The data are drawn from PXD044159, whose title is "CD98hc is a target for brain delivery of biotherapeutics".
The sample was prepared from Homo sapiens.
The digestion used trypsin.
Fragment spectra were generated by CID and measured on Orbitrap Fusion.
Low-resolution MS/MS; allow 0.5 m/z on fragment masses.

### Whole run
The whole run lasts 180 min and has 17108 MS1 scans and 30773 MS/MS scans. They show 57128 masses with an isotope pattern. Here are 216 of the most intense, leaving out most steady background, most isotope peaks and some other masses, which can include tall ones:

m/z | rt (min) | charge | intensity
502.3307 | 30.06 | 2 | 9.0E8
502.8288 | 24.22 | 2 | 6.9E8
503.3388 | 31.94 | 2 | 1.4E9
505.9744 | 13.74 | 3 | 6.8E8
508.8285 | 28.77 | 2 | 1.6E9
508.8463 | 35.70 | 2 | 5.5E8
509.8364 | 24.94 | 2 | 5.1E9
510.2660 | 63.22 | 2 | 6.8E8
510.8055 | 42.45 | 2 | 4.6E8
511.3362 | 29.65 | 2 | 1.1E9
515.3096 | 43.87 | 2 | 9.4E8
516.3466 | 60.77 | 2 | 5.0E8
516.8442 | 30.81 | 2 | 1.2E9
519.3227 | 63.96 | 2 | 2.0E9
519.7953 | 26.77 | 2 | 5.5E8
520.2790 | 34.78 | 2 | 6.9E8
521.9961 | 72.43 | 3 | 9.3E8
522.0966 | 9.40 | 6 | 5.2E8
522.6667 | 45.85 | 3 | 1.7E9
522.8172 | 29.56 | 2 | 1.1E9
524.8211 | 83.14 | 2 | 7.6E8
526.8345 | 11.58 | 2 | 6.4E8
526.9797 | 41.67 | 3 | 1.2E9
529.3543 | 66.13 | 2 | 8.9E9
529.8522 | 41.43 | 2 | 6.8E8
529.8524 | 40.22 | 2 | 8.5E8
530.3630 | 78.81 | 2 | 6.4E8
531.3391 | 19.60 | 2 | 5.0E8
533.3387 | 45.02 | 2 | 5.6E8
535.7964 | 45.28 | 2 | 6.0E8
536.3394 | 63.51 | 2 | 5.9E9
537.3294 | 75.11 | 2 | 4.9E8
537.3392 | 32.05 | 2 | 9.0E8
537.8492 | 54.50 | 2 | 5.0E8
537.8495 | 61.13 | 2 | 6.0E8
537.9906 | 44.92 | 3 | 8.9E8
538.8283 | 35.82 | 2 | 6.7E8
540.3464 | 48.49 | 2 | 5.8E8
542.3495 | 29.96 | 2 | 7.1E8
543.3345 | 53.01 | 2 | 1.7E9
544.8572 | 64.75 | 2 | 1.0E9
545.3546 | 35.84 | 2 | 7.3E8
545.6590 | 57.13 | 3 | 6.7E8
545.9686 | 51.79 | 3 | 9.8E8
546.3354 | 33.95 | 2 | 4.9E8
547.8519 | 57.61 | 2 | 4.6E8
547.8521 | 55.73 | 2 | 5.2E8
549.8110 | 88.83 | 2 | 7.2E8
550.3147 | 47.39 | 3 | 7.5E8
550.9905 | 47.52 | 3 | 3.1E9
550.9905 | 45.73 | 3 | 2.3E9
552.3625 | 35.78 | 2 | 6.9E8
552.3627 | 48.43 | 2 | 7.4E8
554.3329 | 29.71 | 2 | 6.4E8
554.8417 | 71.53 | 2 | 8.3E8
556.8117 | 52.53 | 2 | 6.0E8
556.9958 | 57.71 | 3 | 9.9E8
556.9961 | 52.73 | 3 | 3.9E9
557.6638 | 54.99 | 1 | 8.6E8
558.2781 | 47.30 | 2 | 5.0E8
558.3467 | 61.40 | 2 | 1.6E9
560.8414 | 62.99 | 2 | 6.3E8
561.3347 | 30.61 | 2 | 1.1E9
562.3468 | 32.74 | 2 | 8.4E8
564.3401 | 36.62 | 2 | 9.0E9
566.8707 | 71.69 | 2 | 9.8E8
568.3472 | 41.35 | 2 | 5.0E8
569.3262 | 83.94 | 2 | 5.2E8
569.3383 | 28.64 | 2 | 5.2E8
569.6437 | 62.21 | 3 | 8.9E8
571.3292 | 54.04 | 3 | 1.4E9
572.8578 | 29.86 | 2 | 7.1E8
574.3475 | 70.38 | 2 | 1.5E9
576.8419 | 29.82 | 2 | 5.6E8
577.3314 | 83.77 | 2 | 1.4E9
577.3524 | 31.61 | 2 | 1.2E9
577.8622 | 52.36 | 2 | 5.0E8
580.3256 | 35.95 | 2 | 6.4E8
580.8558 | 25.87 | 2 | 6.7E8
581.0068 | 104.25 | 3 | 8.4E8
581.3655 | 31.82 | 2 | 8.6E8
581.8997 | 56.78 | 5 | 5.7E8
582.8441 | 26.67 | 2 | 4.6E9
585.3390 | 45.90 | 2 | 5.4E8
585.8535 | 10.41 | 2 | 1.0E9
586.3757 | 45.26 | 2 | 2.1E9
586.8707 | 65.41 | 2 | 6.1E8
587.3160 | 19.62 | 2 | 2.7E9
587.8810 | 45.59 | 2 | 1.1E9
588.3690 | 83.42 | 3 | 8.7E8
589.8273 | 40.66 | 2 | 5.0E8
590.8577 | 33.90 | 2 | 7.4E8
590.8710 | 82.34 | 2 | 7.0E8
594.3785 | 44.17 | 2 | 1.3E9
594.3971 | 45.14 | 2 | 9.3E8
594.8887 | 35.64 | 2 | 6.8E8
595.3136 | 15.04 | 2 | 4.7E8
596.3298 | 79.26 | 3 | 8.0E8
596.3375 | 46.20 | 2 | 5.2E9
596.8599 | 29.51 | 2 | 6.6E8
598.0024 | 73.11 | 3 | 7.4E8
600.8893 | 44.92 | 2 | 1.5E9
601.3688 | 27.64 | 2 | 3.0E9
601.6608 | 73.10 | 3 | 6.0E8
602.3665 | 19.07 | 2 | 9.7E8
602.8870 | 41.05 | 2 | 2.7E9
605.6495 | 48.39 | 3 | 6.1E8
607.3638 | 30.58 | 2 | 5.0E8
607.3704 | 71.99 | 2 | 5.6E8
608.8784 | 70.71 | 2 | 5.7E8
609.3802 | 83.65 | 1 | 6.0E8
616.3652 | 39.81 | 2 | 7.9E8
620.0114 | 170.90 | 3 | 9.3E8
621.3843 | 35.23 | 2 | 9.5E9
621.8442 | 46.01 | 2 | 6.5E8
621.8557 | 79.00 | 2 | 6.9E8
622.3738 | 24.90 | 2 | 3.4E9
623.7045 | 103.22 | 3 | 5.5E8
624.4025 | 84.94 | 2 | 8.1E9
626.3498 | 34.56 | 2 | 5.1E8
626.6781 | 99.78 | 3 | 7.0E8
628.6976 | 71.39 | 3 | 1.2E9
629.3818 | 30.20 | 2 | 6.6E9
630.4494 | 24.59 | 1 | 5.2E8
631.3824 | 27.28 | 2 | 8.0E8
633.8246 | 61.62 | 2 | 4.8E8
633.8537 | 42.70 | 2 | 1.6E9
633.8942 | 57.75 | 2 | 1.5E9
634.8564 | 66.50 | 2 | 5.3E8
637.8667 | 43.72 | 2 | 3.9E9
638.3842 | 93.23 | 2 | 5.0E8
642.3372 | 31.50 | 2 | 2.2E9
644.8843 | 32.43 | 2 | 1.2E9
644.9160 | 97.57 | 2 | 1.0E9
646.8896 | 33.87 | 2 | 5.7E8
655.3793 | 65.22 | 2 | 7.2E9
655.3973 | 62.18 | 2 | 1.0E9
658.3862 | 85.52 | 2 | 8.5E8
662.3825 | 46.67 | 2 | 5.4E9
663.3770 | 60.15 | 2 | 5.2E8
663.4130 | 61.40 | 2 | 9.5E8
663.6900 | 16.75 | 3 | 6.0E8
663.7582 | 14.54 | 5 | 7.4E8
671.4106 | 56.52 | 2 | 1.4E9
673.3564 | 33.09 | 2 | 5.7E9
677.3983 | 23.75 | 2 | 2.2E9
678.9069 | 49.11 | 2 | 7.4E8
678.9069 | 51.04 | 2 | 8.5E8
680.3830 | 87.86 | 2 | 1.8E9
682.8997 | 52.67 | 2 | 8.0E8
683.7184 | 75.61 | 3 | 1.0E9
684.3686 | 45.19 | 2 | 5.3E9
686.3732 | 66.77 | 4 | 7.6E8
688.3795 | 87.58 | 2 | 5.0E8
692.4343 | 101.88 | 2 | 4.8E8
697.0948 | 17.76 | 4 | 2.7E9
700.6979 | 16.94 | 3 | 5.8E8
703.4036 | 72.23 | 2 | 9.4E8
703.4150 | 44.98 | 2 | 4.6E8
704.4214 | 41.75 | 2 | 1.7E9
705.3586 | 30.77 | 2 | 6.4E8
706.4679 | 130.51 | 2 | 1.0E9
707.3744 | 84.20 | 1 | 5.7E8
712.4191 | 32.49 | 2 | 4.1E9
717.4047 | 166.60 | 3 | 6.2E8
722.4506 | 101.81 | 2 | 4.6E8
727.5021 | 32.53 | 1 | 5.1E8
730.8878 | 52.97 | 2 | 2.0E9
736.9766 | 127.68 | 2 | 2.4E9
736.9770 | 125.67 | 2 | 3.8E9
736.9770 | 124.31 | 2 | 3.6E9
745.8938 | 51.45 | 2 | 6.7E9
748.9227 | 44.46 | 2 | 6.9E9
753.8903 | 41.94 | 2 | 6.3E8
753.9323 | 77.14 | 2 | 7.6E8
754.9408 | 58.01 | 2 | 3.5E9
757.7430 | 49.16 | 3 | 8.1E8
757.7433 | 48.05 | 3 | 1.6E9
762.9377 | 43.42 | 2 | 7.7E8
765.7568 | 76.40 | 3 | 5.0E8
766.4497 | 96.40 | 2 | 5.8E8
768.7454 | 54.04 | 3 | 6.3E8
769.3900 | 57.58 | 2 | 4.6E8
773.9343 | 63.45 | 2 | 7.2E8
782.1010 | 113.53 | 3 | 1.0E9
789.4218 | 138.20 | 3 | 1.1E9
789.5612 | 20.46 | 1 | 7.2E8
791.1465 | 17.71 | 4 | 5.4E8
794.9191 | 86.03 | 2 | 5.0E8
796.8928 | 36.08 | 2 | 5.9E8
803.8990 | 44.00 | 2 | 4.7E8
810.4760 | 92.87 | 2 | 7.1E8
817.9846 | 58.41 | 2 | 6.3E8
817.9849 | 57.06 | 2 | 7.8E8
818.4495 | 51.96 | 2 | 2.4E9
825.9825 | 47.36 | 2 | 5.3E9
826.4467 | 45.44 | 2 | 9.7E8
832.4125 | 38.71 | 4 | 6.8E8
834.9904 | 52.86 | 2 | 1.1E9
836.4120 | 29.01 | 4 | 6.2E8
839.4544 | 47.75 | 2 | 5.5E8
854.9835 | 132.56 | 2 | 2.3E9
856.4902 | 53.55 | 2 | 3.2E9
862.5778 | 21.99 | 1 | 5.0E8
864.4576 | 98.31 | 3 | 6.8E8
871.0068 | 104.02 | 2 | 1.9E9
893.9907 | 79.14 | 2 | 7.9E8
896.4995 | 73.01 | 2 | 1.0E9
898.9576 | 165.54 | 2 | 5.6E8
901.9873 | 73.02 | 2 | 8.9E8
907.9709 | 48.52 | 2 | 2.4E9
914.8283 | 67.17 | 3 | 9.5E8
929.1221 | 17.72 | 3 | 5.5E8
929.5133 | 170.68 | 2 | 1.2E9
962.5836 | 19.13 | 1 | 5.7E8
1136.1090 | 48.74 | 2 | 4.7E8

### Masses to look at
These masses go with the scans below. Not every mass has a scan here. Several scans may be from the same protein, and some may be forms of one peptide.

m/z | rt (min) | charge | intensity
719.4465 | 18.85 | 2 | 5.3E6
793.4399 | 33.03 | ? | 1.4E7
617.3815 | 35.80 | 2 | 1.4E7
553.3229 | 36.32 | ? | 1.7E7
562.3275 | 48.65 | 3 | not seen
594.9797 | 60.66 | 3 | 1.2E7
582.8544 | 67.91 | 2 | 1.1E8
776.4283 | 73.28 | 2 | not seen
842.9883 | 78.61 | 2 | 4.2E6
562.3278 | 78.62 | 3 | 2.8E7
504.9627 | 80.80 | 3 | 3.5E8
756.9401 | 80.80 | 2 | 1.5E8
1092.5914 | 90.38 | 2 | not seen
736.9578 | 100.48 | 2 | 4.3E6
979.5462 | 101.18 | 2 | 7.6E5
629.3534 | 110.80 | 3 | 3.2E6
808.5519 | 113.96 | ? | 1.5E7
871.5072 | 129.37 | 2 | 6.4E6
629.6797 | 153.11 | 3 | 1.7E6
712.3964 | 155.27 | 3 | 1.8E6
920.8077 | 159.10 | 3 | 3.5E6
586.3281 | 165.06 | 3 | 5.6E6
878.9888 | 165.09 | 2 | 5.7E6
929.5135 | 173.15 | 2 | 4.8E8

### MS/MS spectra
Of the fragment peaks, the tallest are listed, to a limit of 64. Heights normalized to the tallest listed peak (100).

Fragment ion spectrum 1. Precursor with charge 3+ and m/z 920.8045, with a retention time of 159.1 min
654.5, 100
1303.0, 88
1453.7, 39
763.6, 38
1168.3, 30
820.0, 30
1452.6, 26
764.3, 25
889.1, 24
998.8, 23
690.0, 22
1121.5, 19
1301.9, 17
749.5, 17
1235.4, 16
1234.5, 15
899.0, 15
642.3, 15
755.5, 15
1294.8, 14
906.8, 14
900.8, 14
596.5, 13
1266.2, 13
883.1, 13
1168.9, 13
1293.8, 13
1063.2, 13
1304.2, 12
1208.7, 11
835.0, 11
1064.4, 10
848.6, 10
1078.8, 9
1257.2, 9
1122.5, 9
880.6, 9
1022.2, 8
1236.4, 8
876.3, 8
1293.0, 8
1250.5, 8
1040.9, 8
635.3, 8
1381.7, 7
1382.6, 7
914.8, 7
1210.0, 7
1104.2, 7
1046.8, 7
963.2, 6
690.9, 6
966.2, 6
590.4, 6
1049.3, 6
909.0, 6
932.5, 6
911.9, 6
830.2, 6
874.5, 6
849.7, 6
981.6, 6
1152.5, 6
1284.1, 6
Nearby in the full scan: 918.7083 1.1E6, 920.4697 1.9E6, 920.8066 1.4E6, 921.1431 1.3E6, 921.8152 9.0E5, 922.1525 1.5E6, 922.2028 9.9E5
What each peak is: {"y6": 830.2, "y9": 1121.5, "y10": 1234.5, "y11": 1381.7, "y12": 1452.6, "y14++": 963.2, "y14+++": 642.3, "y15++": 998.8, "y16++": 1063.2, "y18++": 1208.7, "b3": 635.3, "b4": 764.3, "b7++": 654.5, "b8++": 690.0, "b9++": 763.6, "b10++": 820.0, "b11++": 848.6, "b14++": 1022.2, "b16++": 1168.3, "b18++": 1293.0, "b12-H2O++": 883.1, "b18-H2O++": 1284.1, "y9 13C": 1122.5, "y11 13C": 1382.6}
Candidates, best first:
#1 (tmt)-NYQEAK(tmt)DAFLGSFLYEYSR selected as M+1 - 0.90

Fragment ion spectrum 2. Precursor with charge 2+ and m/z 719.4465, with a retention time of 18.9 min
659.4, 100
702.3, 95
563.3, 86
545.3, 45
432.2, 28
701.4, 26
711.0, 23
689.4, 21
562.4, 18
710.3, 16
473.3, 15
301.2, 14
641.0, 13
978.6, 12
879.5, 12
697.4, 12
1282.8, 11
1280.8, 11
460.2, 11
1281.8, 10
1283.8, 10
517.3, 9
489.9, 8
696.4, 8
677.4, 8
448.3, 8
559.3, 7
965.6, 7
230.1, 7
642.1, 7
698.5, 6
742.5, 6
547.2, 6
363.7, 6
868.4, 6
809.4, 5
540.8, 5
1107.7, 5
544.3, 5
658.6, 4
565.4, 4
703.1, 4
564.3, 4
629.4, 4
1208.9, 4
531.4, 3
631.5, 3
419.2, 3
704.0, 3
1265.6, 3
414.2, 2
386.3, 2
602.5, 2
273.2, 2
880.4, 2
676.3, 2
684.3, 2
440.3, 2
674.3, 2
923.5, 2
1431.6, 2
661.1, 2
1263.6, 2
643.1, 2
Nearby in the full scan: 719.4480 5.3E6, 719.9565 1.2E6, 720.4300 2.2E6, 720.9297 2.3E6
What each peak is: {"y2": 473.3, "y3": 629.4, "y4": 742.5, "y5": 879.5, "y5++": 440.3, "y6": 978.6, "y6++": 489.9, "y7": 1107.7, "b2": 460.2, "b3": 559.3, "b4": 696.4, "b5": 809.4, "b6": 965.6, "y7-H2O++": 545.3, "a2": 432.2, "a3": 531.4, "prec-H2O++": 710.3, "y5 13C": 880.4}
Candidates, best first:
#1 (tmt)-TEVHIRPK(tmt) - 0.90

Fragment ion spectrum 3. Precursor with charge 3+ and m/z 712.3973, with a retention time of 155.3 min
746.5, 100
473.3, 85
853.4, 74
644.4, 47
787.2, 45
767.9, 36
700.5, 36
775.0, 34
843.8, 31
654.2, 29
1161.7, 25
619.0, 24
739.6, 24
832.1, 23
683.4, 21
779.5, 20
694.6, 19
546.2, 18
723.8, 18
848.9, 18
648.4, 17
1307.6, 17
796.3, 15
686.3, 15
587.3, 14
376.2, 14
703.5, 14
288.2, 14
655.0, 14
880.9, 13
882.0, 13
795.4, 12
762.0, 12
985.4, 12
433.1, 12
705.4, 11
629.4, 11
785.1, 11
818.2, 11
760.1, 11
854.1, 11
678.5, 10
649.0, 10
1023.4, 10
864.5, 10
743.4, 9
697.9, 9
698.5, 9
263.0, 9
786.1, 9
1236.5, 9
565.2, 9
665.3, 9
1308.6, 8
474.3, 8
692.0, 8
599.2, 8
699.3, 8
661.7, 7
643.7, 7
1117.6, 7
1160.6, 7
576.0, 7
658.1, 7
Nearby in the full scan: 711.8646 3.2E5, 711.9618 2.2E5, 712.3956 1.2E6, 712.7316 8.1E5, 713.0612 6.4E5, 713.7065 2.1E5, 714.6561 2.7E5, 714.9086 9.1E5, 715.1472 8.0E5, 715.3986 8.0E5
What each peak is: {"y1": 376.2, "y2": 473.3, "y3": 587.3, "y4": 644.4, "y13++": 795.4, "b4": 433.1, "b5": 546.2, "b7": 796.3, "b11": 1236.5, "b11++": 619.0, "b12": 1307.6, "b12++": 654.2, "b14++": 746.5, "b15++": 775.0, "b16++": 832.1, "b17++": 880.9, "y2 13C": 474.3, "b12 13C": 1308.6}
Candidates, best first:
#1 FGEVISYQQLAALAGNPK(tmt) - 0.99

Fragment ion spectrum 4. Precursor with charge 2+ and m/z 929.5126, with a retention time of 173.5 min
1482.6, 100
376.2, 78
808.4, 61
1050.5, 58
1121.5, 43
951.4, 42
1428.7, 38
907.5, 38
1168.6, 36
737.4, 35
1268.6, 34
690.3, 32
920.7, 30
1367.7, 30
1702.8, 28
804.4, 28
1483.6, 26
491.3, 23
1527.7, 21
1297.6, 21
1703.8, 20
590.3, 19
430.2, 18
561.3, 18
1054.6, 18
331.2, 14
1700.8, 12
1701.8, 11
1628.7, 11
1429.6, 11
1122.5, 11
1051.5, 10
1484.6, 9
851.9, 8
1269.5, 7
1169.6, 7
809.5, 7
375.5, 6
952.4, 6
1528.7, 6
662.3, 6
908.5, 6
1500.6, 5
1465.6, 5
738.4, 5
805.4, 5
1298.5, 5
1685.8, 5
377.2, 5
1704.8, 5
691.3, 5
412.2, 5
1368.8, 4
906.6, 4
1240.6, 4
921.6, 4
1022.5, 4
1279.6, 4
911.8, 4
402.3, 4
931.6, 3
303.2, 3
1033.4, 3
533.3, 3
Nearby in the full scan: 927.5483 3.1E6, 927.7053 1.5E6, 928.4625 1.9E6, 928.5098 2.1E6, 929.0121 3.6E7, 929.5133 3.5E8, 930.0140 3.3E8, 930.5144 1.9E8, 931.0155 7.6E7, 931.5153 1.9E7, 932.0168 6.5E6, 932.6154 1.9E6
What each peak is: {"y1": 376.2, "y2": 491.3, "y3": 590.3, "y4": 737.4, "y5": 808.4, "y6": 907.5, "y7": 1054.6, "y8": 1168.6, "y9": 1297.6, "y10": 1428.7, "y11": 1527.7, "b1": 331.2, "b2": 430.2, "b3": 561.3, "b4": 690.3, "b5": 804.4, "b6": 951.4, "b7": 1050.5, "b8": 1121.5, "b9": 1268.6, "b10": 1367.7, "b11": 1482.6, "y9-H2O": 1279.6, "b2-H2O": 412.2, "b7-NH3": 1033.4, "b11-NH3": 1465.6, "a1": 303.2, "a2": 402.3, "a3": 533.3, "a4": 662.3, "a7": 1022.5, "a9": 1240.6, "prec-H2O++": 920.7, "y1 13C": 377.2, "b4 13C": 691.3, "y4 13C": 738.4, "b5 13C": 805.4, "y5 13C": 809.5, "y6 13C": 908.5, "b6 13C": 952.4, "b7 13C": 1051.5, "b8 13C": 1122.5, "y8 13C": 1169.6, "b9 13C": 1269.5, "y9 13C": 1298.5, "b10 13C": 1368.8, "y10 13C": 1429.6, "b11 13C": 1483.6, "y11 13C": 1528.7}
Candidates, best first:
#1 (tmt)-TVMENFVAFVDK(tmt) - 0.99

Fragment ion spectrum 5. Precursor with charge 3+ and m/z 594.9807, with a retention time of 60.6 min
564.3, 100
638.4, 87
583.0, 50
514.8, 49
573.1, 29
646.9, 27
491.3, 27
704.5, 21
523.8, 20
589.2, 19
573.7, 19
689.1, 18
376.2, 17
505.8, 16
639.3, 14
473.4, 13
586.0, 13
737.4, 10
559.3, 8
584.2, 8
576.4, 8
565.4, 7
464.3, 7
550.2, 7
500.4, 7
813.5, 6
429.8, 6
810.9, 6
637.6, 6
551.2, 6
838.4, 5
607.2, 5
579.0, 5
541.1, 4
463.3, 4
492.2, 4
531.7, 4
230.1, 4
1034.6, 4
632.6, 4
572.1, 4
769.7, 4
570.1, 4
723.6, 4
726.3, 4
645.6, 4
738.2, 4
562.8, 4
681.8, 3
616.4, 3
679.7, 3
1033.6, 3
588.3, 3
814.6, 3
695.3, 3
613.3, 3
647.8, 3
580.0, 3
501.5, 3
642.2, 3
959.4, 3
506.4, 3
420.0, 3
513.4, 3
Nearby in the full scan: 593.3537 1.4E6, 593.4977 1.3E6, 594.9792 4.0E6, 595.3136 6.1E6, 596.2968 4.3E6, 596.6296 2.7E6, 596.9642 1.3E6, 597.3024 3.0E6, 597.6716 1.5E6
What each peak is: {"y1": 376.2, "y2": 491.3, "y3": 638.4, "y4": 737.4, "y5": 838.4, "y6++": 463.3, "b2": 464.3, "b4": 695.3, "b5++": 429.8, "b6++": 473.4, "b7++": 523.8, "b8++": 573.1, "b9++": 646.9, "b10++": 704.5, "b7-H2O++": 514.8, "b8-H2O++": 564.3, "prec-H2O+++": 589.2, "y2 13C": 492.2, "y3 13C": 639.3, "y4 13C": 738.2}
Candidates, best first:
#1 (tmt)-PHAC(cam)YSTVFDK(tmt) - 0.99

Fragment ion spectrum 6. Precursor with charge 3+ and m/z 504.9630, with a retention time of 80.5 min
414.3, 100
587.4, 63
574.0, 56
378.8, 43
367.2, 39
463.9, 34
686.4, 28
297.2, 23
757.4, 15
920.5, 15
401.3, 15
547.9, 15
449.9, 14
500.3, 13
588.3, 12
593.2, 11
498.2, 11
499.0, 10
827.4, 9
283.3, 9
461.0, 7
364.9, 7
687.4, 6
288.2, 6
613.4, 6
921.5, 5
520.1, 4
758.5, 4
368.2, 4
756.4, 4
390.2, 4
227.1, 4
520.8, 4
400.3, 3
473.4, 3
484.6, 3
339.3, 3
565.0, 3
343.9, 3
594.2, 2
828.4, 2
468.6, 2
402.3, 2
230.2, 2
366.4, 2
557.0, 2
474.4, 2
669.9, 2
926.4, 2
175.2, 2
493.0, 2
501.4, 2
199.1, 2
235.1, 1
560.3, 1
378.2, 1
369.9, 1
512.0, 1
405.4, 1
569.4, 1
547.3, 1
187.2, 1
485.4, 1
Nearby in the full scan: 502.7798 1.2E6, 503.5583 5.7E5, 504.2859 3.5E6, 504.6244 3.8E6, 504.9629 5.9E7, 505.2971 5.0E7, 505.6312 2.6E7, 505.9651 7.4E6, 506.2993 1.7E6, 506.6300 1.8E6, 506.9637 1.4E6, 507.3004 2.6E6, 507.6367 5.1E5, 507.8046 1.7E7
What each peak is: {"y2": 288.2, "y3": 401.3, "y4": 500.3, "y5": 587.4, "y6": 686.4, "y6++": 343.9, "y7": 757.4, "y8": 920.5, "y10++": 574.0, "b1": 367.2, "b3": 593.2, "b3++": 297.2, "b4": 756.4, "b4++": 378.8, "b5": 827.4, "b5++": 414.3, "b6": 926.4, "b6++": 463.9, "b8++": 557.0, "b9++": 613.4, "b7-H2O++": 498.2, "b8-H2O++": 547.9, "a1": 339.3, "b1 13C": 368.2, "y3 13C": 402.3, "y4 13C": 501.4, "y5 13C": 588.3, "b3 13C": 594.2, "y6 13C": 687.4, "y7 13C": 758.5, "b5 13C": 828.4, "y8 13C": 921.5}
Candidates, best first:
#1 (tmt)-HPEYAVSVLLR - 0.99

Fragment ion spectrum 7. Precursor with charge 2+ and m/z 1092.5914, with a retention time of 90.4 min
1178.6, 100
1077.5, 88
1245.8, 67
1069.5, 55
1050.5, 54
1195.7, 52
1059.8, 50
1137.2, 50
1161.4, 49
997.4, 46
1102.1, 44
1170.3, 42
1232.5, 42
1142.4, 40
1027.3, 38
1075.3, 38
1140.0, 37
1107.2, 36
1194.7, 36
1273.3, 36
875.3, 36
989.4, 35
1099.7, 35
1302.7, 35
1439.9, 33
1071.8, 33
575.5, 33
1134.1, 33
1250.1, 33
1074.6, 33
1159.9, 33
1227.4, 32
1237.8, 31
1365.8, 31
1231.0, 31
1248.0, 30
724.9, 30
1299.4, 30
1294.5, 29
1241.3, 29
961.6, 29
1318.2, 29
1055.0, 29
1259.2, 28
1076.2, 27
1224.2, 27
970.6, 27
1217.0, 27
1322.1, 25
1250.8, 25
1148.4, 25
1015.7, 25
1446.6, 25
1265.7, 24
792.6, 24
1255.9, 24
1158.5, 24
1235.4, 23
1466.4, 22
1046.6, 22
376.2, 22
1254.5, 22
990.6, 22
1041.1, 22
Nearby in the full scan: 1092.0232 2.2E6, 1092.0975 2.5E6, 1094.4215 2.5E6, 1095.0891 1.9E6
What each peak is: {"y1": 376.2, "y10": 1195.7, "y11": 1294.5, "y12": 1365.8, "b8": 989.4, "b9": 1046.6, "b10": 1161.4, "a8": 961.6, "b8 13C": 990.6}
Candidates, best first:
#1 (tmt)-VVC(cam)SSGAVGN(deam)YSGGLAVK(tmt) - 0.60

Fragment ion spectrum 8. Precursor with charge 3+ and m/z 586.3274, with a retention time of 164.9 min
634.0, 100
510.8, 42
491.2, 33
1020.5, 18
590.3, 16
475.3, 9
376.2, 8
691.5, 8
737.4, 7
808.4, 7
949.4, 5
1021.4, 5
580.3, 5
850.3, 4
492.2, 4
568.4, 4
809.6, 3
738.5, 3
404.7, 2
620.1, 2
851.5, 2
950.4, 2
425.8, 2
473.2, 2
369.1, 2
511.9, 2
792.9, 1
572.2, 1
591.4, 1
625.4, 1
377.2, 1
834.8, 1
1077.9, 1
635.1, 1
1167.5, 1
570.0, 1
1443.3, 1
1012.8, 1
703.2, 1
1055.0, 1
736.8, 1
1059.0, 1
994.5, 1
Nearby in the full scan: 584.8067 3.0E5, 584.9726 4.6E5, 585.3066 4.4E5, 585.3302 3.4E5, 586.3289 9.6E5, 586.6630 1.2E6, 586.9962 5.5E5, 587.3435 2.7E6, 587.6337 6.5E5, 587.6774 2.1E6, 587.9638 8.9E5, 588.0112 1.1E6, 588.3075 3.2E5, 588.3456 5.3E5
Against scan 4, the neutral mass is about 101.05 Da lighter. Shared peaks include scan 4's y1, y2, y3, y4 and y5. Shifted by that mass: scan 4's b6 to 850.3 (b5 here), b7 to 949.4 (b6 here), b8 to 1020.5 (b7 here).
What each peak is: {"y1": 376.2, "y2": 491.2, "y3": 590.3, "y4": 737.4, "y5": 808.4, "y5++": 404.7, "b5": 850.3, "b6": 949.4, "b6++": 475.3, "b7": 1020.5, "b7++": 510.8, "b9++": 634.0, "b10++": 691.5, "prec-H2O+++": 580.3, "y1 13C": 377.2, "y2 13C": 492.2, "y3 13C": 591.4, "y4 13C": 738.5, "y5 13C": 809.6, "b5 13C": 851.5, "b6 13C": 950.4, "b7 13C": 1021.4}
Candidates, best first:
#1 (tmt)-VMENFVAFVDK(tmt) - 0.99

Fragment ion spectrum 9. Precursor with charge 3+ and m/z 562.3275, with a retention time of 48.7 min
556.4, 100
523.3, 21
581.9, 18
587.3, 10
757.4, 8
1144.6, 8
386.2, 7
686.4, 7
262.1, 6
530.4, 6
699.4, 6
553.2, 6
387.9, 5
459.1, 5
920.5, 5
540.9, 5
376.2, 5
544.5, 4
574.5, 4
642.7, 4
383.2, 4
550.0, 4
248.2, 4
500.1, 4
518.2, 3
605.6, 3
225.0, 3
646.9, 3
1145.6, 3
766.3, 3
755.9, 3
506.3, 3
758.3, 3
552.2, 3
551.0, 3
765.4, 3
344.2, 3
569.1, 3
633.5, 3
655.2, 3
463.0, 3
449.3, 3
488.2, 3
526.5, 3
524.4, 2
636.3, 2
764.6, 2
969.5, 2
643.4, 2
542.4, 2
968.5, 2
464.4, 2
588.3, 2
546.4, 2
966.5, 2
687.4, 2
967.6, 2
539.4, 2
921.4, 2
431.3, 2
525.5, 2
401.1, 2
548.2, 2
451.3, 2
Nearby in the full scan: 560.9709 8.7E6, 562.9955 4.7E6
Relative to scan 6, the neutral mass is about 172.09 Da heavier. The peaks in common include scan 6's y5, y6, y7 and y8. Shifted by that mass, divided by the ion's charge: scan 6's b3 to 765.4 (b4 here), b9++ to 699.4 (b10++ here).
What each peak is: {"y5": 587.3, "y6": 686.4, "y7": 757.4, "y8": 920.5, "y10++": 581.9, "b1": 386.2, "b2": 523.3, "b3": 636.3, "b4": 765.4, "b10++": 699.4, "b11++": 755.9, "y10-H2O": 1144.6, "b2-NH3": 506.3, "prec-H2O+++": 556.4, "b2 13C": 524.4, "y5 13C": 588.3, "y6 13C": 687.4, "y7 13C": 758.3, "y8 13C": 921.4, "y10-H2O 13C": 1145.6}
Candidates, best first:
#1 (tmt)-RHP(ox)EYAVSVLLR - 0.90

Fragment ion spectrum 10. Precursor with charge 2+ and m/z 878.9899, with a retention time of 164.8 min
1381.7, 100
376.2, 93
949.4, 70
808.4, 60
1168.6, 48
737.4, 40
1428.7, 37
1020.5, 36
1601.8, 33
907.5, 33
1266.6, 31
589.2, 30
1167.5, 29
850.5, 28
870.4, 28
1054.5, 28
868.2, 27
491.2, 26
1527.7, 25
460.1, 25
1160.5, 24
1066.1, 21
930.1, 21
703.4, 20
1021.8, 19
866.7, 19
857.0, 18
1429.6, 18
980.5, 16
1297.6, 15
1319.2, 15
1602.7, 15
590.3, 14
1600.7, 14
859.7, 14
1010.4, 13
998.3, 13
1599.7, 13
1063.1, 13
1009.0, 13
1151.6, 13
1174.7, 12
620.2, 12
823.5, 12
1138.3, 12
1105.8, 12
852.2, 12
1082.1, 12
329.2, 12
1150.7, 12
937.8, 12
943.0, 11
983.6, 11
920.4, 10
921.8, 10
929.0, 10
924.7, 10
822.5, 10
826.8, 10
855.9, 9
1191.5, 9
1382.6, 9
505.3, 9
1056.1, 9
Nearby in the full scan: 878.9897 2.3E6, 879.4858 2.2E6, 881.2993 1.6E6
Same neutral mass as scan 8, at another charge and at about the same time. The peaks in common include scan 8's b5, b6, b7, y1, y2, y3, y4 and y5.
What each peak is: {"y1": 376.2, "y2": 491.2, "y3": 590.3, "y4": 737.4, "y5": 808.4, "y6": 907.5, "y7": 1054.5, "y8": 1168.6, "y9": 1297.6, "y10": 1428.7, "b1": 329.2, "b2": 460.1, "b3": 589.2, "b4": 703.4, "b5": 850.5, "b6": 949.4, "b7": 1020.5, "b8": 1167.5, "b9": 1266.6, "b10": 1381.7, "y8-NH3": 1151.6, "b10 13C": 1382.6, "y10 13C": 1429.6}
Candidates, best first:
#1 (tmt)-VMENFVAFVDK(tmt) - 0.99

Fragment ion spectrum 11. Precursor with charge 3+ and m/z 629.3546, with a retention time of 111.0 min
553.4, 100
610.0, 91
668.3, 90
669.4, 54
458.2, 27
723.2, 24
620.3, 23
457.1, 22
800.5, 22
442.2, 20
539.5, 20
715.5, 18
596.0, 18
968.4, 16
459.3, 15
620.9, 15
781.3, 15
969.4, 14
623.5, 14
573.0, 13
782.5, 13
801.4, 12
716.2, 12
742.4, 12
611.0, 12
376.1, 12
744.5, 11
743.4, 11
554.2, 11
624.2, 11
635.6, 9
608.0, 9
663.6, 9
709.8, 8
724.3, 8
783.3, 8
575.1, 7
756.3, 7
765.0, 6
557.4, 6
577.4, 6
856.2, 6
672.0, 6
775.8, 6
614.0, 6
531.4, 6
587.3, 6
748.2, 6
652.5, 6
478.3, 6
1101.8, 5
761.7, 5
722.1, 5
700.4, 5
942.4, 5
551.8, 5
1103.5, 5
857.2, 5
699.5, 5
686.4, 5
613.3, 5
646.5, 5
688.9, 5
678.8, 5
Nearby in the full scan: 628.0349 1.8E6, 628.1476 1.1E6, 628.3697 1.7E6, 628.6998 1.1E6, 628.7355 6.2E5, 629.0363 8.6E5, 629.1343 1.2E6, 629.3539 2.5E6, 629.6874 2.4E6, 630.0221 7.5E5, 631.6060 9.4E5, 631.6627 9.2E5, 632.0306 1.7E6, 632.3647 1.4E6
What each peak is: {"y4": 442.2, "y6": 668.3, "y7": 781.3, "y10++": 573.0, "b4": 742.4, "b6": 968.4, "b7++": 553.4, "b8++": 610.0, "y12++ or b10++": 723.2, "prec-H2O+++": 623.5}
Candidates, best first:
#1 (tmt)-LVNWPEHLPEPAVR - 0.99

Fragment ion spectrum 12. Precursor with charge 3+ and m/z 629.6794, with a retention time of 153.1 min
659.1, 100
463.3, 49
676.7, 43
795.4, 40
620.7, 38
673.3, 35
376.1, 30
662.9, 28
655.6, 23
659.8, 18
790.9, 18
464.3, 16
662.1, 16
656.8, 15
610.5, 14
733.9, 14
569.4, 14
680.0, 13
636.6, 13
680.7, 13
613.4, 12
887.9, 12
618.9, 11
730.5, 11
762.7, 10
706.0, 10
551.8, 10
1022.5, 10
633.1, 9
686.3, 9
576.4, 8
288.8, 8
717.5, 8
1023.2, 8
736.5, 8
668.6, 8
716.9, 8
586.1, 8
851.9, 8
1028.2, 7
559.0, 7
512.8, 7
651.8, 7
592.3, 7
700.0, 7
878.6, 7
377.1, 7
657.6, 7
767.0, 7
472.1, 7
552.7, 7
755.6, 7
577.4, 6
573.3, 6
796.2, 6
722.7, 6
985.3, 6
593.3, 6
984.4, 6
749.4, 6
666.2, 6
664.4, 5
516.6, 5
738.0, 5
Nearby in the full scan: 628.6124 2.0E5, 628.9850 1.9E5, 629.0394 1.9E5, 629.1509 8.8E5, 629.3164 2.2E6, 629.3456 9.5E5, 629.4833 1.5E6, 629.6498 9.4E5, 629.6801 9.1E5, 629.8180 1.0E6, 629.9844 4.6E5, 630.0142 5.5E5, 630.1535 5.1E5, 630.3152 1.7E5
What each peak is: none
Candidates, best first: none found

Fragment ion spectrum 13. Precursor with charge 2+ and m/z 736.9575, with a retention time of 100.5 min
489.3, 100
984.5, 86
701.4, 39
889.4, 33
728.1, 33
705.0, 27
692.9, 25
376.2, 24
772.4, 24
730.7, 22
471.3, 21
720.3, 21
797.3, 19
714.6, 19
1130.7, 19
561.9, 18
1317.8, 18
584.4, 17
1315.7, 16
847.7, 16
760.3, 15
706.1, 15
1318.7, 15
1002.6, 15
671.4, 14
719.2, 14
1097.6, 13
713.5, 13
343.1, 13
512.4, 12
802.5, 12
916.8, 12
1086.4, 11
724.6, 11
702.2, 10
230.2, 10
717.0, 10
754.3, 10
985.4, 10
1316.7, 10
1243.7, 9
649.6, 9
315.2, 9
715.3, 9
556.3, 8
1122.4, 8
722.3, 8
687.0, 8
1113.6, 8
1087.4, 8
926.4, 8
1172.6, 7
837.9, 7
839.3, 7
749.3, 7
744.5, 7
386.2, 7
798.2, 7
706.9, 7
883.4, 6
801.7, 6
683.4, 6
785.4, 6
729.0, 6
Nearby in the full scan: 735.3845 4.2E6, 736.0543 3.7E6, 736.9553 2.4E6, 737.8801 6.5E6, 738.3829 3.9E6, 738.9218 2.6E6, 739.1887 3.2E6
What each peak is: {"y1": 376.2, "y2": 489.3, "y4": 701.4, "y5": 802.5, "y6": 889.4, "y7": 1002.6, "y8": 1130.7, "b1": 343.1, "b2": 471.3, "b3": 584.4, "b4": 671.4, "b5": 772.4, "b7": 984.5, "b8": 1097.6, "y4-H2O": 683.4, "y5-NH3": 785.4, "y8-NH3": 1113.6, "a1": 315.2, "a5": 744.5, "prec-H2O++": 728.1, "y4 13C": 702.2, "b7 13C": 985.4}
Candidates, best first:
#1 (tmt)-LQISTPDIK(tmt) - 0.99

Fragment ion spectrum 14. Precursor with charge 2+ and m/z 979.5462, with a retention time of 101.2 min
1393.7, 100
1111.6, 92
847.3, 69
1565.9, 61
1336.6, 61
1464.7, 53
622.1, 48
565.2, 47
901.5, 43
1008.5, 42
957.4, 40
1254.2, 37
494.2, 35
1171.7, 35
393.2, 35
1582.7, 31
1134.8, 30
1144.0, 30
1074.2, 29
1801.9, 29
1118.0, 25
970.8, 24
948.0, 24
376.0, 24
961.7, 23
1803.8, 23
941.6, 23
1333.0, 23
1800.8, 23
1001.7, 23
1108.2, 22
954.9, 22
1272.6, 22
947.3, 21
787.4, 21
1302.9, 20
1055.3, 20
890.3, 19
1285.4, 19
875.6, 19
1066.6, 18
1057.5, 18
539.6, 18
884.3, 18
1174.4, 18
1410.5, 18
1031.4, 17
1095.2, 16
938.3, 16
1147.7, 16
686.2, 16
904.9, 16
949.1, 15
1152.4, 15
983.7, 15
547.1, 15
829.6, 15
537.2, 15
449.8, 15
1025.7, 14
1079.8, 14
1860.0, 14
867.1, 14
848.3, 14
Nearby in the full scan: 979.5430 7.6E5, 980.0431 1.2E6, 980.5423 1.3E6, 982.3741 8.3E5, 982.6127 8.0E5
What each peak is: {"y3": 686.2, "y4": 787.4, "y5": 901.5, "y7": 1111.6, "y9": 1336.6, "y10": 1393.7, "y11": 1464.7, "y12": 1565.9, "b1": 393.2, "b2": 494.2, "b3": 565.2, "b4": 622.1, "b6": 847.3, "b8": 1057.5, "b9": 1171.7, "b10": 1272.6, "b12": 1582.7, "y5-NH3": 884.3, "b3-H2O": 547.1, "a3": 537.2, "b6 13C": 848.3}
Candidates, best first:
#1 (tmt)-YTAGPQPLNTFYK(tmt) - 0.99

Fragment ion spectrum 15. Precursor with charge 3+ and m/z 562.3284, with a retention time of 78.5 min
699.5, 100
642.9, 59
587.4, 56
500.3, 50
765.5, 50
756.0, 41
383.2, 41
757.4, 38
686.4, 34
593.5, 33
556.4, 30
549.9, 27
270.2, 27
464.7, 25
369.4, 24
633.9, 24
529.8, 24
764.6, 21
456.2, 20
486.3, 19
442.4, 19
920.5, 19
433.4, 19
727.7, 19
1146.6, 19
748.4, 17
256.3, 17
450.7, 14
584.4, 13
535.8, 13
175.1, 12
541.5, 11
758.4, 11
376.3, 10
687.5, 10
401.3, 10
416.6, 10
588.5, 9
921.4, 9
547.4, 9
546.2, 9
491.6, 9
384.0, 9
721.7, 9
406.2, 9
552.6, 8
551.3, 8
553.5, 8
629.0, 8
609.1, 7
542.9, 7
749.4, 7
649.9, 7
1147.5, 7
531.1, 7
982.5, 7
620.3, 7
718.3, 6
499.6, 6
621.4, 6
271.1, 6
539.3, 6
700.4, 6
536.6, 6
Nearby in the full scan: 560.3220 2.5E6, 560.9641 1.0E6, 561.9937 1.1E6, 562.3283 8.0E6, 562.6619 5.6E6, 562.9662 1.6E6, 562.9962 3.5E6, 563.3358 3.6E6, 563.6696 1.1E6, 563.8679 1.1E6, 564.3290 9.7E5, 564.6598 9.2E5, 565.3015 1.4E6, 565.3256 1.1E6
The same precursor as scan 9, but 30 min later. A modification may sit on another residue here, which would move the fragments between the two sites. Shared peaks include scan 9's b4, b10++, b11++, y5, y6, y7 and y8.
What each peak is: {"y1": 175.1, "y3": 401.3, "y4": 500.3, "y5": 587.4, "y6": 686.4, "y7": 757.4, "y8": 920.5, "y10": 1146.6, "b2": 539.3, "b4": 765.5, "b5++": 464.7, "b7++": 549.9, "b8++": 593.5, "b9++": 642.9, "b10++": 699.5, "b11++": 756.0, "b4-NH3": 748.4, "b6-NH3": 982.5, "b8-H2O++": 584.4, "b9-H2O++": 633.9, "y2-H2O or b2++": 270.2, "y3-H2O or b4++": 383.2, "prec-H2O+++": 556.4, "y5 13C": 588.5, "y6 13C": 687.5, "b4-NH3 13C": 749.4, "y7 13C": 758.4, "y8 13C": 921.4, "y10 13C": 1147.5}
Candidates, best first:
#1 (tmt)-RH(ox)PEYAVSVLLR - 0.85

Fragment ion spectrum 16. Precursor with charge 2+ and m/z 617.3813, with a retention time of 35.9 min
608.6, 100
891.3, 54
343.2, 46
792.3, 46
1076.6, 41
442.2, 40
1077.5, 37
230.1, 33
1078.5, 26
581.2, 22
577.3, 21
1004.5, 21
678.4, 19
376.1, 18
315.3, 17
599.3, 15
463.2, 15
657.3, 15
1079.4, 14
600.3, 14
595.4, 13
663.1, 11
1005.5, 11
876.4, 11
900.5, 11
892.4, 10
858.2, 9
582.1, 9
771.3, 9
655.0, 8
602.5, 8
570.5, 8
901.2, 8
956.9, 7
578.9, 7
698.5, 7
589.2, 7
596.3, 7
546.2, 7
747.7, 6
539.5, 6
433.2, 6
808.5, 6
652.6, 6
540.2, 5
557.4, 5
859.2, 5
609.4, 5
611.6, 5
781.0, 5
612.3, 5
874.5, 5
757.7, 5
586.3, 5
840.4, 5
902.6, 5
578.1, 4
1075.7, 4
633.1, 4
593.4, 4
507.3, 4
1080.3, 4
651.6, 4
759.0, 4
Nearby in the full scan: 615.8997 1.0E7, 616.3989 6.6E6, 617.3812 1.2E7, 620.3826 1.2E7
What each peak is: none
Candidates, best first: none found

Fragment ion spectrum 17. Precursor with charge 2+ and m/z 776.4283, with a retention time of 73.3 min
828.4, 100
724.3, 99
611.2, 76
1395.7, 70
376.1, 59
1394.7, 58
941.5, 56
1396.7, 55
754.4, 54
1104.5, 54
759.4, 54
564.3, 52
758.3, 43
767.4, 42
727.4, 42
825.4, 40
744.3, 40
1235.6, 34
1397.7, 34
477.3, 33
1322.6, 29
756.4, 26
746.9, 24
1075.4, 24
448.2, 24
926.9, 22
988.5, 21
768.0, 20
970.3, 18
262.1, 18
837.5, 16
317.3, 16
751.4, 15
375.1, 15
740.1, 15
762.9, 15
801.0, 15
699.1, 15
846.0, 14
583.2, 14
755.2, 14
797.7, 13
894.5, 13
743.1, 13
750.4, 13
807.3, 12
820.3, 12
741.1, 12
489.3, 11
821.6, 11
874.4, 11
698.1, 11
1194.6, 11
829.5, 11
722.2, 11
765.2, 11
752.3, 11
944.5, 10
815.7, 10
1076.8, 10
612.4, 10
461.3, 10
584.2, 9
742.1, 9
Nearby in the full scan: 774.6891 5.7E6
What each peak is: {"y1": 376.1, "y2": 477.3, "y3": 564.3, "y4": 727.4, "y5": 828.4, "y6": 941.5, "y7": 1104.5, "y8": 1235.6, "b1": 317.3, "b2": 448.2, "b3": 611.2, "b4": 724.3, "b5": 825.4, "b6": 988.5, "b7": 1075.4, "b5-H2O": 807.3, "a3": 583.2, "prec-H2O++": 767.4, "b3 13C": 612.4, "y5 13C": 829.5}
Candidates, best first:
#1 (tmt)-SMYITYSTK(tmt) - 0.99

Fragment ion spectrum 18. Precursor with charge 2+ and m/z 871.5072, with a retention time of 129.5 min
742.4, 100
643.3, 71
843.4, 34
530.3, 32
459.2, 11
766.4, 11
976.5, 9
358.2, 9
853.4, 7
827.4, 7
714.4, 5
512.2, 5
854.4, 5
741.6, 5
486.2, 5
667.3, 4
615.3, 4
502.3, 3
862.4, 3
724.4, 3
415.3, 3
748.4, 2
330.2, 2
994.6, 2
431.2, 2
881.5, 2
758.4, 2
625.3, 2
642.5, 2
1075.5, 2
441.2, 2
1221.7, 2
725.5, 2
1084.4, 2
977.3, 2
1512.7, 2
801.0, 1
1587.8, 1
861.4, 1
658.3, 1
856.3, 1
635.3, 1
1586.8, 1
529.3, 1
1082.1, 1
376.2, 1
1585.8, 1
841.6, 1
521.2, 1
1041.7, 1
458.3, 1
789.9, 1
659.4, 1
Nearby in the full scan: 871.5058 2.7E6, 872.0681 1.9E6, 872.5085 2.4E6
What each peak is: {"y1": 376.2, "y4": 667.3, "y5": 766.4, "y6": 881.5, "y7": 994.6, "b3": 635.3, "b5": 861.4, "b6": 976.5, "b7": 1075.5, "y1-H2O": 358.2, "b5-H2O": 843.4, "prec-H2O++": 862.4, "b6 13C": 977.3}
Candidates, best first:
#1 (tmt)-YQNLIDVGFSK(tmt) - 0.90

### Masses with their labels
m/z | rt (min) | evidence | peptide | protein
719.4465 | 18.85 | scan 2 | (tmt)-TEVHIRPK(tmt) | LAP3
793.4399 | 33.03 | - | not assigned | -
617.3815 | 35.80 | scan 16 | not assigned | -
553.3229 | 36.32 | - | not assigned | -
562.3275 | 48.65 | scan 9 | (tmt)-RHP(ox)EYAVSVLLR | ALB of Bos taurus, a contaminant
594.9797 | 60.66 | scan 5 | (tmt)-PHAC(cam)YSTVFDK(tmt) | ALB of Bos taurus, a contaminant
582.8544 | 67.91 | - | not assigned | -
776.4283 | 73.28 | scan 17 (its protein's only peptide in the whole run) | (tmt)-SMYITYSTK(tmt) | SLC19A3 (rests on one peptide)
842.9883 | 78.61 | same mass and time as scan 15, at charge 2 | (tmt)-RH(ox)PEYAVSVLLR | ALB of Bos taurus, a contaminant
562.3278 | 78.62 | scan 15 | (tmt)-RH(ox)PEYAVSVLLR | ALB of Bos taurus, a contaminant
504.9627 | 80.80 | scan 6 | (tmt)-HPEYAVSVLLR | ALB of Bos taurus, a contaminant
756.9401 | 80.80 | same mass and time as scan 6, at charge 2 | (tmt)-HPEYAVSVLLR | ALB of Bos taurus, a contaminant
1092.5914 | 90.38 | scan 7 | (tmt)-VVC(cam)SSGAVGN(deam)YSGGLAVK(tmt) (uncertain) | MGMT, if the peptide is right
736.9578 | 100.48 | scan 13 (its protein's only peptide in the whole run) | (tmt)-LQISTPDIK(tmt) | IRF6 (rests on one peptide)
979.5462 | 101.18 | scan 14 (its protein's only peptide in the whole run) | (tmt)-YTAGPQPLNTFYK(tmt) | SLC33A1 (rests on one peptide)
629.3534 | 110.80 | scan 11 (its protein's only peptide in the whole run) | (tmt)-LVNWPEHLPEPAVR | MMP28 (rests on one peptide)
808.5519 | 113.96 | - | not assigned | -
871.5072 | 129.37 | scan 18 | (tmt)-YQNLIDVGFSK(tmt) | CDC23
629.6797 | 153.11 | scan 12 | not assigned | -
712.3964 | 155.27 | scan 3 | FGEVISYQQLAALAGNPK(tmt) | MGMT
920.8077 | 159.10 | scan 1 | (tmt)-NYQEAK(tmt)DAFLGSFLYEYSR selected as M+1 | ALB of Bos taurus, a contaminant
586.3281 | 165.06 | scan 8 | (tmt)-VMENFVAFVDK(tmt) | ALB of Bos taurus, a contaminant
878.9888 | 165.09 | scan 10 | (tmt)-VMENFVAFVDK(tmt) | ALB of Bos taurus, a contaminant
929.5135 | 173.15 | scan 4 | (tmt)-TVMENFVAFVDK(tmt) | ALB of Bos taurus, a contaminant

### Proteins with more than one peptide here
- Scans 1, 4, 5, 6, 8, 9, 10 and 15: 6 peptides of Albumin (ALB, P02769, Bos taurus), a common contaminant. These scans cover residues 341-371, 389-399 and 569-580 of its 607 residues.